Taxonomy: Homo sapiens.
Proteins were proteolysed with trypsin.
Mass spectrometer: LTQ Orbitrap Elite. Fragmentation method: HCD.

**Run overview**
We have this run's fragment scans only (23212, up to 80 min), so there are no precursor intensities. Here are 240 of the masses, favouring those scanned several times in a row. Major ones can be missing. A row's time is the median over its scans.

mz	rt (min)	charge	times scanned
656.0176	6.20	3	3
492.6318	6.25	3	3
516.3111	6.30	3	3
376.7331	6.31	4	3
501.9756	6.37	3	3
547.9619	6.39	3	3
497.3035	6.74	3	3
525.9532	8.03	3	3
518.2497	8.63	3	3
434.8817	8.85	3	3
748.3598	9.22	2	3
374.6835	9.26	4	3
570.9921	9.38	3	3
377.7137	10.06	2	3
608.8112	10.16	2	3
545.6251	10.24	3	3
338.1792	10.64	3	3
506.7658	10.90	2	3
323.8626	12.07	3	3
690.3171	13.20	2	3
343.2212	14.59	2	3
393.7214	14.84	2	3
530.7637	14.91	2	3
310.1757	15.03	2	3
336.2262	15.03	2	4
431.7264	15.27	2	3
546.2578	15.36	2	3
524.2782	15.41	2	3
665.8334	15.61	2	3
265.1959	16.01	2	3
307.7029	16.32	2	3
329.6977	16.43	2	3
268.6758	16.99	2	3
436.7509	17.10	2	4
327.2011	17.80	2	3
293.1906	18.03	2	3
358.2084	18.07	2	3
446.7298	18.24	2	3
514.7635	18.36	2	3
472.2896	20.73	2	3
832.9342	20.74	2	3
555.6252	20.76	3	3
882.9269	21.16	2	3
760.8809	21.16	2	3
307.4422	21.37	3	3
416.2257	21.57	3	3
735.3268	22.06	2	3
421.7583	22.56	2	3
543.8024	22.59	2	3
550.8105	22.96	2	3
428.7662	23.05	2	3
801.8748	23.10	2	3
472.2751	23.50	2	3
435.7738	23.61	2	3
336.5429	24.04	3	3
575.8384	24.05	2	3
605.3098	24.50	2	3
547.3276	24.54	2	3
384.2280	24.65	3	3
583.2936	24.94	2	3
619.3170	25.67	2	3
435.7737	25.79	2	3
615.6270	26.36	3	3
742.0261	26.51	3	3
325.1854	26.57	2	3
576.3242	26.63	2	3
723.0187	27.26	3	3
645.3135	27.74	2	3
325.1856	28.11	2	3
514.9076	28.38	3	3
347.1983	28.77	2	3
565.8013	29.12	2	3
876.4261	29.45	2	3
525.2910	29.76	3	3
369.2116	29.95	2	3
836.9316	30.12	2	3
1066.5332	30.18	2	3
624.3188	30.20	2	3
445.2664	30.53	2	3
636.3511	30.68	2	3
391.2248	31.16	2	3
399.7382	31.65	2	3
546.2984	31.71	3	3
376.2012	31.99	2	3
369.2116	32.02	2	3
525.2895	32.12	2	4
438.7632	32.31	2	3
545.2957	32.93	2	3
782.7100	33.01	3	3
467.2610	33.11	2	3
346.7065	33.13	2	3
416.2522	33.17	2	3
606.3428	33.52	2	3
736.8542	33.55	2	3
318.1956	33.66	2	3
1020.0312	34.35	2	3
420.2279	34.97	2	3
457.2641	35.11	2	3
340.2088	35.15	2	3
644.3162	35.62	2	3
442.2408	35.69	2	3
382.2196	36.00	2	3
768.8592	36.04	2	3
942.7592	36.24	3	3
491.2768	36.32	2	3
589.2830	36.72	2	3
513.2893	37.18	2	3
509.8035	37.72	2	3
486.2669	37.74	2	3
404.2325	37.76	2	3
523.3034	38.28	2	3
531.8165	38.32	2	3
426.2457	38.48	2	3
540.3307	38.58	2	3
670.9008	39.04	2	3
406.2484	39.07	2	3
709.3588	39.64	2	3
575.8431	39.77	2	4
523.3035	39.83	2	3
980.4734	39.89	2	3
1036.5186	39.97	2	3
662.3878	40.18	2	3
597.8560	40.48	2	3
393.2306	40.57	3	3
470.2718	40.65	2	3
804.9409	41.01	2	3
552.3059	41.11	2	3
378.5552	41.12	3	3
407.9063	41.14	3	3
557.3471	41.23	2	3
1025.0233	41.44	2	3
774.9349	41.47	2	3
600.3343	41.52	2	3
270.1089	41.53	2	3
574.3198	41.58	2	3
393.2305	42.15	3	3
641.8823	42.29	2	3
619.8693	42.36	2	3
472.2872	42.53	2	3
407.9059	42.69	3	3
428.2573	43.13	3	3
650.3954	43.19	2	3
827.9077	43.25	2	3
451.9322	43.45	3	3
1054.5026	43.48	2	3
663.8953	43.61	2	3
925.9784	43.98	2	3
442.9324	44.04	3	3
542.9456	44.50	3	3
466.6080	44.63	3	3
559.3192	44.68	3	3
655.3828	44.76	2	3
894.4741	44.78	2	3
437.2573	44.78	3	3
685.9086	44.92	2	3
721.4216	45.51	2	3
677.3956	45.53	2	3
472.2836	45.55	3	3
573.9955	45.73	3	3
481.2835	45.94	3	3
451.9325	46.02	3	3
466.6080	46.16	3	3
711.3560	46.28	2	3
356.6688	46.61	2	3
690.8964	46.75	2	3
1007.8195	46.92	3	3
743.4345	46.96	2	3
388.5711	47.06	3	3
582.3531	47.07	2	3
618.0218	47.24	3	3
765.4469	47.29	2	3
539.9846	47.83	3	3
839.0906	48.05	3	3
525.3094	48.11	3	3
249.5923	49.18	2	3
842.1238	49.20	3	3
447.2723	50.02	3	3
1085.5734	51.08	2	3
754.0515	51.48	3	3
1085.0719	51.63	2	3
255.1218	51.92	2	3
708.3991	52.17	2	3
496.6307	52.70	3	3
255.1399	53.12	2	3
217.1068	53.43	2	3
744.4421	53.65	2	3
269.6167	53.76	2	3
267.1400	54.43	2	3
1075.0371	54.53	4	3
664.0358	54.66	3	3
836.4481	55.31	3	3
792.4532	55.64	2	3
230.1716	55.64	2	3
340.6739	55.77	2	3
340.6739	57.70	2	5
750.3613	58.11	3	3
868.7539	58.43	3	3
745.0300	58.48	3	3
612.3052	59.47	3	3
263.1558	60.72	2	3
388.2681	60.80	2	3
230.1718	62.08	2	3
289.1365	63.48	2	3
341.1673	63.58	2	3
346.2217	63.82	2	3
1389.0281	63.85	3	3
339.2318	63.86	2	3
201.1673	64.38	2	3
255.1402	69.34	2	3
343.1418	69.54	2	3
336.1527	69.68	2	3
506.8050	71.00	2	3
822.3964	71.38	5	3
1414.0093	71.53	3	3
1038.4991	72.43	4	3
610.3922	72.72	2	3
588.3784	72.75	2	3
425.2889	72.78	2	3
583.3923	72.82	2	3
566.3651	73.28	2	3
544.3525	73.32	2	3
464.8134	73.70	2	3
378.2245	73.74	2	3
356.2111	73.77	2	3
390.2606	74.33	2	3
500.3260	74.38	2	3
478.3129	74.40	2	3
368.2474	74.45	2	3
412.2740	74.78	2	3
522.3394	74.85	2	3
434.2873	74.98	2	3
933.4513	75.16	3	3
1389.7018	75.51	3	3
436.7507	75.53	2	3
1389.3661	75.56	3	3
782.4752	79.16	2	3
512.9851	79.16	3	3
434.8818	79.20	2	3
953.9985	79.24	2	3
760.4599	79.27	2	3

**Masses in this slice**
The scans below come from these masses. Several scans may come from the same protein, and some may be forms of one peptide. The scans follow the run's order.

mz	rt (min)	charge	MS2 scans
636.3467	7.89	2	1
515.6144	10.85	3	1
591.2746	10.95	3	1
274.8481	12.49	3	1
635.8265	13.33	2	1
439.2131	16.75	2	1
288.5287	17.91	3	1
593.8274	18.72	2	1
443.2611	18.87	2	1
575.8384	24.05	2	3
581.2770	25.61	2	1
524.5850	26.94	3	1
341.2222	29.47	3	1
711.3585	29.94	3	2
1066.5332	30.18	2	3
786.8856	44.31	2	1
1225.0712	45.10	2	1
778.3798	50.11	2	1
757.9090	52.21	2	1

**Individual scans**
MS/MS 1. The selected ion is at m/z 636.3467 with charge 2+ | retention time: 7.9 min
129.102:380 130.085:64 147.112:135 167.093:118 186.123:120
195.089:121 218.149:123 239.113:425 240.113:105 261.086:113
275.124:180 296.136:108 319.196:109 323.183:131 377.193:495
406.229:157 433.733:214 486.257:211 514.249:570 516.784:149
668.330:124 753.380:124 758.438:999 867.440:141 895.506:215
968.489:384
Sequence: APAHHPAAISTAK (prob. 0.99)
Protein: RRP12-like protein (RRP12, Q5JTH9)
Ions assigned: y1-H2O (129.102), y1-NH3 (130.085), y1 (147.112), y2 (218.149), internal-HH (275.124), y3 (319.196), b4 (377.193), y4 (406.229), b9 2+ (433.733), a5 (486.257), b5 (514.249), y10 2+ (516.784), b8 (753.380), y8 (758.438), y9 (895.506)

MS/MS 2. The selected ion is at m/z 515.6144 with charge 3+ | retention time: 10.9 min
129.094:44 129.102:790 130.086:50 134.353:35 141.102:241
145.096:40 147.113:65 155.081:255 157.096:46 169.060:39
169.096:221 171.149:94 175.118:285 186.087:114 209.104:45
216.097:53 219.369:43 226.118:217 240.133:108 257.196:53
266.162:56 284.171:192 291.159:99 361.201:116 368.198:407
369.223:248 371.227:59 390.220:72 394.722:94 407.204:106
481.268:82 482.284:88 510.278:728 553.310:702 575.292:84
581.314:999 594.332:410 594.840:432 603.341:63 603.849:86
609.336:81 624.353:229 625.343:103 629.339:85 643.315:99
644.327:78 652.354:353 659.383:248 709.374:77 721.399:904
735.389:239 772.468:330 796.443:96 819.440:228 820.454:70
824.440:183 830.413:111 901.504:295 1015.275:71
Sequence: [Carbamidomethyl]-RGAPAAATAPAPTAHK (prob. 0.50)
Protein: Histone H1.10 (H1-10, Q92522), if the peptide is right
Ions assigned: y1-H2O (129.102), y1-NH3 (130.086), internal-AP-CO (141.102), y1 (147.113), internal-AP (169.096), internal-AH (209.104), internal-GAP (226.118), internal-APA (240.133), y2-H2O (266.162), y2 (284.171), b6 2+ (291.159), y7 2+ (361.201), b8-H2O 2+ (368.198), internal-PTAH (407.204), a5 (482.284), b5 (510.278), y5 (553.310), internal-PAPTAH (575.292), b6 (581.314), y6 (624.353), y14-NH3 2+ (629.339), b7 (652.354), y7 (721.399), b8-H2O (735.389), a9 (796.443), b9 (824.440)

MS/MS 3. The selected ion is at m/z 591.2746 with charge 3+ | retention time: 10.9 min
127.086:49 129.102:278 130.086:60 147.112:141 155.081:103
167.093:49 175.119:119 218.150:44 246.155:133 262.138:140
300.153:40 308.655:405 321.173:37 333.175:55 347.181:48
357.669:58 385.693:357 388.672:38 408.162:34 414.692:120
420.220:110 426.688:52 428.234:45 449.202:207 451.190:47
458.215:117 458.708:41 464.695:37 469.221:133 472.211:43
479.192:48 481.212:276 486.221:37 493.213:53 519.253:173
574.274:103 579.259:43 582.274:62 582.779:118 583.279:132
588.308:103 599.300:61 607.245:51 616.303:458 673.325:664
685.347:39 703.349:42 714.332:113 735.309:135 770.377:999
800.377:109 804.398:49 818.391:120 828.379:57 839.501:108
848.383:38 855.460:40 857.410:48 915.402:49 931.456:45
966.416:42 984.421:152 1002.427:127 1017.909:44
Sequence: [Carbamidomethyl]-GPHHLDNSSPGPGSEAR (prob. 0.30); or GPH[Carbamidomethyl]HLDNSSPGPGSEAR (prob. 0.25); or GPHH[Carbamidomethyl]LDNSSPGPGSEAR (prob. 0.20)
Too few site-determining ions to place the modification firmly.
Protein: Ataxin-2-like protein (ATXN2L, Q8WWM7), if the peptide is right
Ions assigned under the best match: internal-PG-CO (127.086), internal-PG (155.081), y1 (175.119), y2 (246.155), b5 2+ (300.153), y6 2+ (308.655), b6 2+ (357.669), y8 2+ (385.693), b7 2+ (414.692), b8-H2O 2+ (449.202), b4 (486.221), b9-NH3 2+ (493.213), y5 (519.253), b5 (599.300), y6 (616.303), y7 (673.325), b6 (714.332), y8 (770.377), a7 (800.377), b7 (828.379), y9 (857.410), b8 (915.402), b9-H2O (984.421), b9 (1002.427)

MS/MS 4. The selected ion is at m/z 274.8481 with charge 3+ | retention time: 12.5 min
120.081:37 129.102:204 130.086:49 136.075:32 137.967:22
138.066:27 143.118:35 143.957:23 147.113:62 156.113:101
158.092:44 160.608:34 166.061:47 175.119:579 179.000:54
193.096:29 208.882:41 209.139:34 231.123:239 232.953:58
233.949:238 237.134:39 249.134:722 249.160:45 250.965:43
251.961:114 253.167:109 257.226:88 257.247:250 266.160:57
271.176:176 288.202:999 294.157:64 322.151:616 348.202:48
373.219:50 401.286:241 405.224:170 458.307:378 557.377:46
Sequence: KHVGLLR (prob. 0.99)
Protein: Double-strand break repair protein MRE11 (MRE11, P49959)
Ions assigned: y1-NH3 (158.092), y1 (175.119), internal-HV-CO (209.139), internal-HV (237.134), b2-NH3 (249.134), b2 (266.160), y2-NH3 (271.176), y2 (288.202), internal-HVG (294.157), b3-NH3 (348.202), y3 (401.286), b4-NH3 (405.224), y4 (458.307), y5 (557.377)

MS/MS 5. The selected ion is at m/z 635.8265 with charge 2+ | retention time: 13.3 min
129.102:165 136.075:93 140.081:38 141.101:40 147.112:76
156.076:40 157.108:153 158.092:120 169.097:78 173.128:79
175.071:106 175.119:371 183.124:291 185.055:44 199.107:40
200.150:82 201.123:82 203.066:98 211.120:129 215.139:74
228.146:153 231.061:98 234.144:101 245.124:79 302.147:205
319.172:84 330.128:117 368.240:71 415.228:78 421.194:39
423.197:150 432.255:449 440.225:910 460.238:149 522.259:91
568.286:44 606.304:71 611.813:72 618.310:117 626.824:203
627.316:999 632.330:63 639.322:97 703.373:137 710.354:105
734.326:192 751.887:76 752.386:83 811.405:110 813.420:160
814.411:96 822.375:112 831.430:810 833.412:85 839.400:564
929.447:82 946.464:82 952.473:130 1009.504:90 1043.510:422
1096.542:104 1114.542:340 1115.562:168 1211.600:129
Sequence: RAPDQAAEIGSR (prob. 0.99)
Protein: Mitochondrial import inner membrane translocase subunit TIM50 (TIMM50, Q3ZCQ8)
Ions assigned: internal-AP-CO (141.101), y1-H2O (157.108), y1-NH3 (158.092), internal-AP (169.097), y1 (175.119), a2 (200.150), b2-NH3 (211.120), b2 (228.146), y2-NH3 (245.124), y3-NH3 (302.147), y3 (319.172), y4-NH3 (415.228), b4-NH3 (423.197), y4 (432.255), b4 (440.225), y10 2+ (522.259), b5 (568.286), precursor-H2O 2+ (626.824), precursor-NH3 2+ (627.316), y6 (632.330), b6 (639.322), y7 (703.373), b7 (710.354), a8 (811.405), y8-H2O (813.420), y8-NH3 (814.411), b8-NH3 (822.375), y8 (831.430), b8 (839.400), y9 (946.464), b10 (1009.504), y10 (1043.510), b11 (1096.542), y11 (1114.542)

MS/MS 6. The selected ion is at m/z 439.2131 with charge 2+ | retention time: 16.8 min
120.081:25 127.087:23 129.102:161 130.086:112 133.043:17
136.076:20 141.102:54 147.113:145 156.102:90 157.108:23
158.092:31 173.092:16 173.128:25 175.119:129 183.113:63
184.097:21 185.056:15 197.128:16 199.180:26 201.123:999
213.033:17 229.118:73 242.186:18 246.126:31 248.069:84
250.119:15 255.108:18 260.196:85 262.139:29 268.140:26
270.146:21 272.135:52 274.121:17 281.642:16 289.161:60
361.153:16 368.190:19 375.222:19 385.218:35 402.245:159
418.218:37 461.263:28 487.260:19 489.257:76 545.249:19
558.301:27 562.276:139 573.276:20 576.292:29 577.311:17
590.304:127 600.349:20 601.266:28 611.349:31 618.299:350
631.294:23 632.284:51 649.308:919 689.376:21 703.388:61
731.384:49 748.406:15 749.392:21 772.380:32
Sequence: DISC[Carbamidomethyl]LNR (prob. 0.99)
Protein: Mitochondrial import inner membrane translocase subunit TIM50 (TIMM50, Q3ZCQ8)
Ions assigned: imm(C(cam)) (133.043), y1-H2O (157.108), y1-NH3 (158.092), y1 (175.119), a2 (201.123), b2 (229.118), internal-C[Carbamidomethyl]L-CO (246.126), internal-SC[Carbamidomethyl] (248.069), y2-NH3 (272.135), internal-C[Carbamidomethyl]L (274.121), y4 2+ (281.642), y2 (289.161), internal-ISC[Carbamidomethyl] (361.153), y3-NH3 (385.218), y3 (402.245), y4-NH3 (545.249), y4 (562.276), y5-H2O (631.294), y5-NH3 (632.284), y5 (649.308)
Probable co-eluting peptide: RNFAELK/2 at m/z 439.25, with y1 (147.113), y2 (260.196), b3 (418.218), b4 (489.257), b5 (618.299), b6 (731.384)

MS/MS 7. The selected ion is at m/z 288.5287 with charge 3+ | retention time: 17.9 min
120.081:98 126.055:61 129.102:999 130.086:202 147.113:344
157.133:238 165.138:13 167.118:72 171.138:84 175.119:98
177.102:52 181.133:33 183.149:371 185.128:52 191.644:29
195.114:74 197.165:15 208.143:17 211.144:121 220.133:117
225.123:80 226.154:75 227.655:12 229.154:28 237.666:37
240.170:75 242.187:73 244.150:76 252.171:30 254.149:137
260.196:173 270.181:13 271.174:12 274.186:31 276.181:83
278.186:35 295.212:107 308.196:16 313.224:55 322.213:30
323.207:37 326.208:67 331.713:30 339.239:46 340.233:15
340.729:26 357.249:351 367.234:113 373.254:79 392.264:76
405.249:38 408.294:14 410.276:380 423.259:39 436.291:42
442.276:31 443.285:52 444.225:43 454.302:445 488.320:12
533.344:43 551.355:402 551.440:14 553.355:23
Sequence: ALKPPPIK (prob. 0.99)
Protein: X-ray repair cross-complementing protein 6 (XRCC6, P12956)
Ions assigned: y1-H2O (129.102), y1-NH3 (130.086), y1 (147.113), a2 (157.133), b2-H2O (167.118), internal-PI-CO (183.149), b2 (185.128), internal-PP (195.114), internal-PI (211.144), internal-KP (226.154), y4 2+ (227.655), y2-H2O (242.187), y2 (260.196), y5 2+ (276.181), b3-H2O (295.212), internal-PPI (308.196), b3 (313.224), internal-KPP (323.207), y6-NH3 2+ (331.713), y3-H2O (339.239), y6 2+ (340.233), y3 (357.249), b4-H2O (392.264), internal-PPPI (405.249), b4 (410.276), y4-H2O (436.291), y4 (454.302), y5 (551.355)

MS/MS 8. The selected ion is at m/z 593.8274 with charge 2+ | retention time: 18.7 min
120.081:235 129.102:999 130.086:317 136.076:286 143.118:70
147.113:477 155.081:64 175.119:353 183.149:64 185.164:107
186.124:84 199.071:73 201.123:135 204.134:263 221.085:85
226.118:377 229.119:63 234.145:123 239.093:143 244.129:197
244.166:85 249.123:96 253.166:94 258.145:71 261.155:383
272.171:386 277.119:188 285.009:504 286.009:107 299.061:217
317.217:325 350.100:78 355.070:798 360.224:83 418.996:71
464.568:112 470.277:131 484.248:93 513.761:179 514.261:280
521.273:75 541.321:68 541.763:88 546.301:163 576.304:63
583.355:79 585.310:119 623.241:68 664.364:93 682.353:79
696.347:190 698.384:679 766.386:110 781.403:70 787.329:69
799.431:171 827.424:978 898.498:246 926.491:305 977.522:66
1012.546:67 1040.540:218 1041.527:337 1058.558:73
Sequence: LRAELDEVNK (prob. 0.99)
Protein: Lamin-B2 (LMNB2, Q03252)
Ions assigned: y1-H2O (129.102), y1-NH3 (130.086), y1 (147.113), y2-NH3 (244.129), b2-NH3 (253.166), y2 (261.155), y3 (360.224), b4 (470.277), b5 (583.355), precursor-NH3 2+ (585.310), b6 (698.384), a7 (799.431), b7 (827.424), a8 (898.498), b8 (926.491), a9 (1012.546), b9 (1040.540)

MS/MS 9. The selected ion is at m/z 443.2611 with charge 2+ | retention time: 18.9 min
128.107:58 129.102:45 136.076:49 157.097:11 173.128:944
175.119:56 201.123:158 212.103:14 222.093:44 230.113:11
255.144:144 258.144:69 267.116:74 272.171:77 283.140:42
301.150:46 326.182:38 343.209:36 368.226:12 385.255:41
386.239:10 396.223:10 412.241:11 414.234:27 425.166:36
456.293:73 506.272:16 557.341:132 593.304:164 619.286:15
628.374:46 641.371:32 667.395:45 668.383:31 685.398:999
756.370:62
Sequence: TVGATALPR (prob. 0.99)
Protein: T-complex protein 1 subunit theta (CCT8, P50990)
Ions assigned: internal-VG-CO (129.102), internal-VG (157.097), a2 (173.128), y1 (175.119), b2 (201.123), internal-GAT-H2O (212.103), internal-GAT (230.113), y2-NH3 (255.144), b3 (258.144), y2 (272.171), internal-GATA (301.150), y3-NH3 (368.226), y3 (385.255), y4 (456.293), y5 (557.341), y6 (628.374), y7 (685.398)
Probable co-eluting peptide: MYSYPAR/2 at m/z 444.21, with y3 (343.209), y4 (506.272), y5 (593.304), y6 (756.370)

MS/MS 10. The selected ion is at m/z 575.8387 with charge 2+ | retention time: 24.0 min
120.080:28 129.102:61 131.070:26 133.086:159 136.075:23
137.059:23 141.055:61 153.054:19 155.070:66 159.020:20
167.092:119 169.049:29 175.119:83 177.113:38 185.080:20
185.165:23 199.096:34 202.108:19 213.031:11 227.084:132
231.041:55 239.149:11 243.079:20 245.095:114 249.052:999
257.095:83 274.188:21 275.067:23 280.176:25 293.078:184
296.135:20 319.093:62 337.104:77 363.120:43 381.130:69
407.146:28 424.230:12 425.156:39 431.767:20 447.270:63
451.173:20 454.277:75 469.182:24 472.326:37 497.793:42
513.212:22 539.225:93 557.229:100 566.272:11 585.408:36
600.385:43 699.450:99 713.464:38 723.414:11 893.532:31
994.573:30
Sequence: GVTH[Carbamidomethyl]NIALLR (prob. 0.40)
Protein: Propionyl-CoA carboxylase alpha chain, mitochondrial (PCCA, P05165), if the peptide is right
Ions assigned: a2 (129.102), y1 (175.119), y7 2+ (447.270), y4 (472.326), y8 2+ (497.793), b5 (566.272), y5 (585.408), y6 (699.450), y7 (893.532), y8 (994.573)

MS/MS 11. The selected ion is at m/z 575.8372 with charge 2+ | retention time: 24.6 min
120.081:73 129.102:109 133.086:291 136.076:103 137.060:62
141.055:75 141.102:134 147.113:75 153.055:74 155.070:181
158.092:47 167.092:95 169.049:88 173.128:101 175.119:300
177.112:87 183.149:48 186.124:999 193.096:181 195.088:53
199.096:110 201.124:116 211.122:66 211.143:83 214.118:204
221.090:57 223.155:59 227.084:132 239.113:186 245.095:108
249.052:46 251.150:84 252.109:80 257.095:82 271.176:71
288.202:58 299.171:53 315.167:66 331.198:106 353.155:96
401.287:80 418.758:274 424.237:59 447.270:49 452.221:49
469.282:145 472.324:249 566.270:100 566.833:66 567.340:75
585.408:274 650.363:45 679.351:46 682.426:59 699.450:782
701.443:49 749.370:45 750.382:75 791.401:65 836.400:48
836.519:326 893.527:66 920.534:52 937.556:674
Sequence: [Carbamidomethyl]-GVTHNIALLR (prob. 0.75)
Protein: Propionyl-CoA carboxylase alpha chain, mitochondrial (PCCA, P05165), if the peptide is right
Ions assigned: y1-NH3 (158.092), internal-VT-CO (173.128), y1 (175.119), a2 (186.124), internal-VT (201.124), b2 (214.118), internal-TH (239.113), internal-HN (252.109), y2-NH3 (271.176), y2 (288.202), internal-NIA (299.171), b3 (315.167), internal-THN (353.155), y3 (401.287), y7 2+ (418.758), b4 (452.221), y8 2+ (469.282), y4 (472.324), b5 (566.270), precursor-H2O 2+ (566.833), precursor-H2O 2+ iso1 (567.340), y5 (585.408), b6 (679.351), y6-NH3 (682.426), y6 (699.450), b7 (750.382), y8-NH3 (920.534), y8 (937.556)

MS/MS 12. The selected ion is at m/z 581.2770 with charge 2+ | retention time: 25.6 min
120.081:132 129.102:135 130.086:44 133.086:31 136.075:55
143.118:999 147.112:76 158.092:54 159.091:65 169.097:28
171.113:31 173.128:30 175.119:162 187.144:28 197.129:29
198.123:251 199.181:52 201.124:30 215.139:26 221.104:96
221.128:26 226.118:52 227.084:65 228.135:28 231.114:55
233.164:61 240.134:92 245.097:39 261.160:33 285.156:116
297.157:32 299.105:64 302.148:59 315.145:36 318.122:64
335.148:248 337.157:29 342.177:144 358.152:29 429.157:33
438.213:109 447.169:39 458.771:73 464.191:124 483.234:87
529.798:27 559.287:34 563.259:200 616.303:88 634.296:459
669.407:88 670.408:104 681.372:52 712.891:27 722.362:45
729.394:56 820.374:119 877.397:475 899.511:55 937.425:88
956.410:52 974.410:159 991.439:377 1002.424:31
Sequence: [Carbamidomethyl]-INGWAVEC[Carbamidomethyl]R (prob. 0.90)
Protein: Propionyl-CoA carboxylase alpha chain, mitochondrial (PCCA, P05165)
Ions assigned: a1 (143.118), y1-NH3 (158.092), imm(W) (159.091), b1 (171.113), y1 (175.119), b2 (285.156), internal-GWA (315.145), y2-NH3 (318.122), y2 (335.148), b3 (342.177), internal-NGW (358.152), y3-NH3 (447.169), y3 (464.191), y4 (563.259), y5 (634.296), y6 (820.374), y7 (877.397), y8-NH3 (974.410), y8 (991.439)

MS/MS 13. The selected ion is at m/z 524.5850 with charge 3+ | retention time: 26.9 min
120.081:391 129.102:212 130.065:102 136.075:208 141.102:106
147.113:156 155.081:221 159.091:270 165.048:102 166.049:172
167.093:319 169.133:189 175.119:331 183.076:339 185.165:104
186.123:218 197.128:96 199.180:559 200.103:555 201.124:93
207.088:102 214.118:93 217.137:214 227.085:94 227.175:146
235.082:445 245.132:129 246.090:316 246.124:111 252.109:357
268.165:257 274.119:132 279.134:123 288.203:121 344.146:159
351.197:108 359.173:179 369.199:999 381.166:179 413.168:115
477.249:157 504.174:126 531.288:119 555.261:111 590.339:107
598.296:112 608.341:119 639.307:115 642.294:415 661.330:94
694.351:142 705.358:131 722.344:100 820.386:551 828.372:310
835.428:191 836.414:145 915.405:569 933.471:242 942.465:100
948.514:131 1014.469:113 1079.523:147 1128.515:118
Sequence: AQIMNVSWSADH[Carbamidomethyl]R (prob. 0.90)
Protein: Lipoamide acyltransferase component of branched-chain alpha-keto acid dehydrogenase complex, mitochondrial (DBT, P11182)
Ions assigned: imm(W) (159.091), y1 (175.119), b2-NH3 (183.076), b2 (200.103), internal-IMN (359.173), y2 (369.199), y4 (555.261), y5 (642.294), y6 (828.372), y7 (915.405), y8 (1014.469), y9 (1128.515)

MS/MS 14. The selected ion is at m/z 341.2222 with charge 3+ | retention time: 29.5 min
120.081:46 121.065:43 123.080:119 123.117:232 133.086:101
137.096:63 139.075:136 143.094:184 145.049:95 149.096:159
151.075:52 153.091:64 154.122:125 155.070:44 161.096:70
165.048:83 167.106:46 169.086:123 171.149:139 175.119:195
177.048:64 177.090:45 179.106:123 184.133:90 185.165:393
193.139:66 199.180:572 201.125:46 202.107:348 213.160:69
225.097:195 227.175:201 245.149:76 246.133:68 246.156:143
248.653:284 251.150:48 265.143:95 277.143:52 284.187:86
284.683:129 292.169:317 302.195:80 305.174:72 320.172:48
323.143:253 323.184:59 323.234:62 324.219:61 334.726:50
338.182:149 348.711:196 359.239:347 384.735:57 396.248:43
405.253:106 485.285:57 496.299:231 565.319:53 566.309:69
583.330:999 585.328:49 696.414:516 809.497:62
Sequence: VLLLSHLAR (prob. 0.99)
Protein: Translocation protein SEC63 homolog (SEC63, Q9UGP8)
Ions assigned: y1 (175.119), a2 (185.165), internal-LL-CO (199.180), internal-LS (201.125), b2 (213.160), internal-SH (225.097), internal-LL (227.175), y2 (246.156), y4 2+ (248.653), internal-HL (251.150), y5 2+ (292.169), internal-LSH-H2O (320.172), internal-LSH (338.182), y6 2+ (348.711), y3 (359.239), y7-H2O 2+ (396.248), y7 2+ (405.253), y4 (496.299), y5-H2O (565.319), y5-NH3 (566.309), y5 (583.330), y6 (696.414), y7 (809.497)

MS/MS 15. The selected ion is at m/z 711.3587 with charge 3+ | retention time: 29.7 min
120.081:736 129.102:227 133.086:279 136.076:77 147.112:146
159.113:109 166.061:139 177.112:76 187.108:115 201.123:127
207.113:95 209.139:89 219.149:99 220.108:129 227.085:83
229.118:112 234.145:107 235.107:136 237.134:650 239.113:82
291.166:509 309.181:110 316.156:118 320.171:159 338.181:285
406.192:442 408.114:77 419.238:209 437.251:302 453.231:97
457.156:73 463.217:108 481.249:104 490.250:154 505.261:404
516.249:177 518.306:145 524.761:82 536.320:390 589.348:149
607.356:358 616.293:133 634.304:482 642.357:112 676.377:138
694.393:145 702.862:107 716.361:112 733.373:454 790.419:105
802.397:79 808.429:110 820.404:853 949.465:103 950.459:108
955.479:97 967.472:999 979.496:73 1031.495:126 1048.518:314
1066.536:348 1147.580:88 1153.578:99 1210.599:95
Sequence: VHTVVASNNGSVFSVEVDGSK (prob. 0.99)
Protein: Propionyl-CoA carboxylase alpha chain, mitochondrial (PCCA, P05165)
Ions assigned: imm(F) (120.081), y1-H2O (129.102), y1 (147.112), internal-SV-CO (159.113), internal-SV (187.108), internal-TV (201.123), internal-FS-CO (207.113), a2 (209.139), internal-VE (229.118), y2 (234.145), internal-FS (235.107), b2 (237.134), internal-HT (239.113), y3 (291.166), b3-H2O (320.171), b3 (338.181), y4 (406.192), b4-H2O (419.238), b4 (437.251), b9-NH3 2+ (453.231), internal-FSVE (463.217), b10-H2O 2+ (481.249), b10 2+ (490.250), y5 (505.261), b5-H2O (518.306), b11-H2O 2+ (524.761), b5 (536.320), b6-H2O (589.348), b6 (607.356), y6-H2O (616.293), y6 (634.304), b7-H2O (676.377), b7 (694.393), y7 (733.373), b8-H2O (790.419), y8-H2O (802.397), b8 (808.429), y8 (820.404), y9-H2O (949.465), y9 (967.472), b10 (979.496), b11-H2O (1048.518), b11 (1066.536), b12-H2O (1147.580), y11 (1153.578), y12 (1210.599)

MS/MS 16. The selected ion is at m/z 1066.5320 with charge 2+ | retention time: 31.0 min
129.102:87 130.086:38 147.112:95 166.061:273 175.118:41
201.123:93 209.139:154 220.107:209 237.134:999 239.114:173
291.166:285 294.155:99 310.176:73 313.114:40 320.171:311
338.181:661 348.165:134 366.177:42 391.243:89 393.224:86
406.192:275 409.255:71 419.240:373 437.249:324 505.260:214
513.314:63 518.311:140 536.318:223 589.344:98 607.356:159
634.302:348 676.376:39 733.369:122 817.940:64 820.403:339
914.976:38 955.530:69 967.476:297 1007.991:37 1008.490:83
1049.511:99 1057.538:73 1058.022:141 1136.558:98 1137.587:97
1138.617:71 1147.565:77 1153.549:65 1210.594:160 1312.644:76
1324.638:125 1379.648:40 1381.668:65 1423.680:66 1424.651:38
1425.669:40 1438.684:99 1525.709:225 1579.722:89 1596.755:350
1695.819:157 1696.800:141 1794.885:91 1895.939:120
The same neutral mass as scan 15, in a different charge state. Shared peaks include scan 15's y3, y4, y5, y6, y7, y8, y9 and y12.
Sequence: VHTVVASNNGSVFSVEVDGSK (prob. 0.99)
Protein: Propionyl-CoA carboxylase alpha chain, mitochondrial (PCCA, P05165)
Ions assigned: y1-H2O (129.102), y1-NH3 (130.086), y1 (147.112), internal-TV (201.123), a2 (209.139), b2 (237.134), internal-HT (239.114), y3 (291.166), b3-H2O (320.171), b3 (338.181), y4 (406.192), a4 (409.255), b4-H2O (419.240), b4 (437.249), y5 (505.260), b5-H2O (518.311), b5 (536.318), b6-H2O (589.344), b6 (607.356), y6 (634.302), b7-H2O (676.376), y7 (733.369), y8 (820.403), y9 (967.476), y20-H2O 2+ (1007.991), y20-NH3 2+ (1008.490), precursor-NH3 2+ (1058.022), y12 (1210.594), y13 (1324.638), y14 (1438.684), y15 (1525.709), y16-NH3 (1579.722), y16 (1596.755), y17 (1695.819), y18 (1794.885), y19 (1895.939)

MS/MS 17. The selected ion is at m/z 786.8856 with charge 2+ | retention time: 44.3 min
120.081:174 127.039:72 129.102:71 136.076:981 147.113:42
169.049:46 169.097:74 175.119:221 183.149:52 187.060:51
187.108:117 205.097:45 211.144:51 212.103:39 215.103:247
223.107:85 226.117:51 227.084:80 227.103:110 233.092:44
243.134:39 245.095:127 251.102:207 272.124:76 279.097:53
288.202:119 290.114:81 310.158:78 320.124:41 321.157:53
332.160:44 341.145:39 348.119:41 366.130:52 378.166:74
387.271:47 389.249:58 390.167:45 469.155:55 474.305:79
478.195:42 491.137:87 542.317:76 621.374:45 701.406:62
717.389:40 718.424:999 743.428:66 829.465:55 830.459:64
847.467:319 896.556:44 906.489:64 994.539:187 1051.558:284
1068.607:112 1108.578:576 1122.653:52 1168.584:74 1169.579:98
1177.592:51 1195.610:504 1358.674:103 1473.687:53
Sequence: VDYSGGFEPFSVLR (prob. 0.99)
Protein: Double-strand break repair protein MRE11 (MRE11, P49959)
Ions assigned: imm(F) (120.081), imm(Y) (136.076), y1 (175.119), a2 (187.108), internal-GF (205.097), b2 (215.103), internal-YS-CO (223.107), internal-EP (227.103), internal-YS-H2O (233.092), internal-YS (251.102), internal-DY (279.097), y2 (288.202), internal-PFS (332.160), internal-DYS-H2O (348.119), internal-DYS (366.130), b3 (378.166), y3 (387.271), y4 (474.305), y5 (621.374), y6 (718.424), y7-H2O (829.465), y7 (847.467), y8 (994.539), y9 (1051.558), y10 (1108.578), y11-H2O (1177.592), y11 (1195.610), y12 (1358.674)

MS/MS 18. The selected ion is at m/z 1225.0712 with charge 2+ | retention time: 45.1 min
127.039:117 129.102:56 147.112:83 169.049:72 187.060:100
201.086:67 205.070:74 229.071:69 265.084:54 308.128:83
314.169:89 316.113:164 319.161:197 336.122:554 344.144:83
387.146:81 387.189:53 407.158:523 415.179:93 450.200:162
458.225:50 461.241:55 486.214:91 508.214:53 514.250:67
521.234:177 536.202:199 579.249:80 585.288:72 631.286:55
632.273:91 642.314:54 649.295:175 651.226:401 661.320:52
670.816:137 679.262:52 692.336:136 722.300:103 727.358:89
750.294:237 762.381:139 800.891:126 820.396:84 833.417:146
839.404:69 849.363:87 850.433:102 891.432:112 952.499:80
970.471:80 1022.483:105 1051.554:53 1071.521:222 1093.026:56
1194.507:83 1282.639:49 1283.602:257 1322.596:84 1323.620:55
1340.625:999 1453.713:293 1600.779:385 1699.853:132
Sequence: C[Trioxidation]LAAEDVVFIGPDTHAIQAMGDK (prob. 0.85)
Protein: Propionyl-CoA carboxylase alpha chain, mitochondrial (PCCA, P05165)
Ions assigned: y1-H2O (129.102), y1 (147.112), internal-AE (201.086), b2 (265.084), a3 (308.128), internal-DVV (314.169), internal-AED (316.113), y3 (319.161), b3 (336.122), internal-EDV (344.144), b4 (407.158), internal-AEDV (415.179), y4 (450.200), internal-DVVF (461.241), y5 (521.234), b5 (536.202), y6-H2O (631.286), y6-NH3 (632.273), y6 (649.295), b6 (651.226), y13 2+ (670.816), a7 (722.300), y14 2+ (727.358), b7 (750.294), y7 (762.381), y15 2+ (800.891), y8 (833.417), b8 (849.363), y16 2+ (850.433), y9 (970.471), y10 (1071.521), y21 2+ (1093.026), y12 (1283.602), y13 (1340.625), y14 (1453.713), y15 (1600.779), y16 (1699.853)

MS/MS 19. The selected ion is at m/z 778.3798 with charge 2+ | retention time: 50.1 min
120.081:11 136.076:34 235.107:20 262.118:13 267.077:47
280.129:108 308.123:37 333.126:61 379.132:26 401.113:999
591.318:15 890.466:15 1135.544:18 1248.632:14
Sequence: [Carbamidomethyl]-SYLNMDAIMEAIK (prob. 0.35)
Protein: Propionyl-CoA carboxylase alpha chain, mitochondrial (PCCA, P05165), if the peptide is right
Ions assigned: imm(Y) (136.076), a2 (280.129), b2 (308.123), y5 (591.318), y8 (890.466), y10 (1135.544), y11 (1248.632)

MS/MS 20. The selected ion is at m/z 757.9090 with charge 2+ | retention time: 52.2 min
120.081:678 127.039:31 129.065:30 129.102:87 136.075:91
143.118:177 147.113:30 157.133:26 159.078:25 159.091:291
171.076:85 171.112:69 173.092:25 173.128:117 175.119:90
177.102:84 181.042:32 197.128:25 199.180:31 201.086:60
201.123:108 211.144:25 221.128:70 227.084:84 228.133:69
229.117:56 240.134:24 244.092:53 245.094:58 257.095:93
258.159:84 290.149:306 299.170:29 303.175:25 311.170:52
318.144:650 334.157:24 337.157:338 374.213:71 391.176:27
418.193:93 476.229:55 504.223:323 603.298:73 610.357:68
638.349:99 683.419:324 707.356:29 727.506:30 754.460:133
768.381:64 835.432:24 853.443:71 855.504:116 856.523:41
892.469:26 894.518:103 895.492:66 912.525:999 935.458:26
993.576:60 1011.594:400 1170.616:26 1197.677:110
Sequence: [Acetyl]-AGFWVGTAPLVAAGR (prob. 0.99)
Protein: Propionyl-CoA carboxylase alpha chain, mitochondrial (PCCA, P05165)
Ions assigned: imm(F) (120.081), internal-AG (129.065), internal-VA-CO (143.118), internal-GT (159.078), imm(W) (159.091), b2 (171.076), internal-VA (171.112), internal-TA (173.092), y1 (175.119), internal-PL (211.144), a3 (290.149), internal-VAAG (299.170), y3 (303.175), b3 (318.144), internal-FW (334.157), y4 (374.213), internal-GFW (391.176), a4 (476.229), b4 (504.223), y7 (683.419), y8 (754.460), y9 (855.504), y10-H2O (894.518), y10-NH3 (895.492), y10 (912.525), y11-H2O (993.576), y11 (1011.594), y12 (1197.677)

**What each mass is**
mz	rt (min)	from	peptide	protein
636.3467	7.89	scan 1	APAHHPAAISTAK	RRP12
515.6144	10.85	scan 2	[Carbamidomethyl]-RGAPAAATAPAPTAHK (uncertain)	H1-10, if the peptide is right
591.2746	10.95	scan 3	[Carbamidomethyl]-GPHHLDNSSPGPGSEAR (only a guess)	ATXN2L, if the peptide is right
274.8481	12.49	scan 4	KHVGLLR	MRE11
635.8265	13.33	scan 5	RAPDQAAEIGSR	TIMM50
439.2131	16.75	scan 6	DISC[Carbamidomethyl]LNR	TIMM50
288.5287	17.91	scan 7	ALKPPPIK	XRCC6
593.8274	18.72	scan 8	LRAELDEVNK	LMNB2
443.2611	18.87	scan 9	TVGATALPR	CCT8
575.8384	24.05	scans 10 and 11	[Carbamidomethyl]-GVTHNIALLR (uncertain)	PCCA, if the peptide is right
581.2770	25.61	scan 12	[Carbamidomethyl]-INGWAVEC[Carbamidomethyl]R	PCCA
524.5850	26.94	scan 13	AQIMNVSWSADH[Carbamidomethyl]R	DBT
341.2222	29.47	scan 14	VLLLSHLAR	SEC63
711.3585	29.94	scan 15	VHTVVASNNGSVFSVEVDGSK	PCCA
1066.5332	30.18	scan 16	VHTVVASNNGSVFSVEVDGSK	PCCA
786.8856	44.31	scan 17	VDYSGGFEPFSVLR	MRE11
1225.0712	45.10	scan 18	C[Trioxidation]LAAEDVVFIGPDTHAIQAMGDK	PCCA
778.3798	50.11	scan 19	[Carbamidomethyl]-SYLNMDAIMEAIK (only a guess)	PCCA, if the peptide is right
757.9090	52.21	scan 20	[Acetyl]-AGFWVGTAPLVAAGR	PCCA

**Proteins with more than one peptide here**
- Scans 4 and 17: 2 peptides of Double-strand break repair protein MRE11 (MRE11, P49959). These scans cover residues 282-288 and 367-380 of its 708 residues.
- Scans 5 and 6: 2 peptides of Mitochondrial import inner membrane translocase subunit TIM50 (TIMM50, Q3ZCQ8). These scans cover residues 32-43 and 233-239 of its 353 residues.
- Scans 12, 15, 16, 18 and 20: 4 peptides of Propionyl-CoA carboxylase alpha chain, mitochondrial (PCCA, P05165). These scans cover residues 2-16, 155-177, 391-399 and 569-589 of its 728 residues. Scans 10, 11 and 19 may belong here too.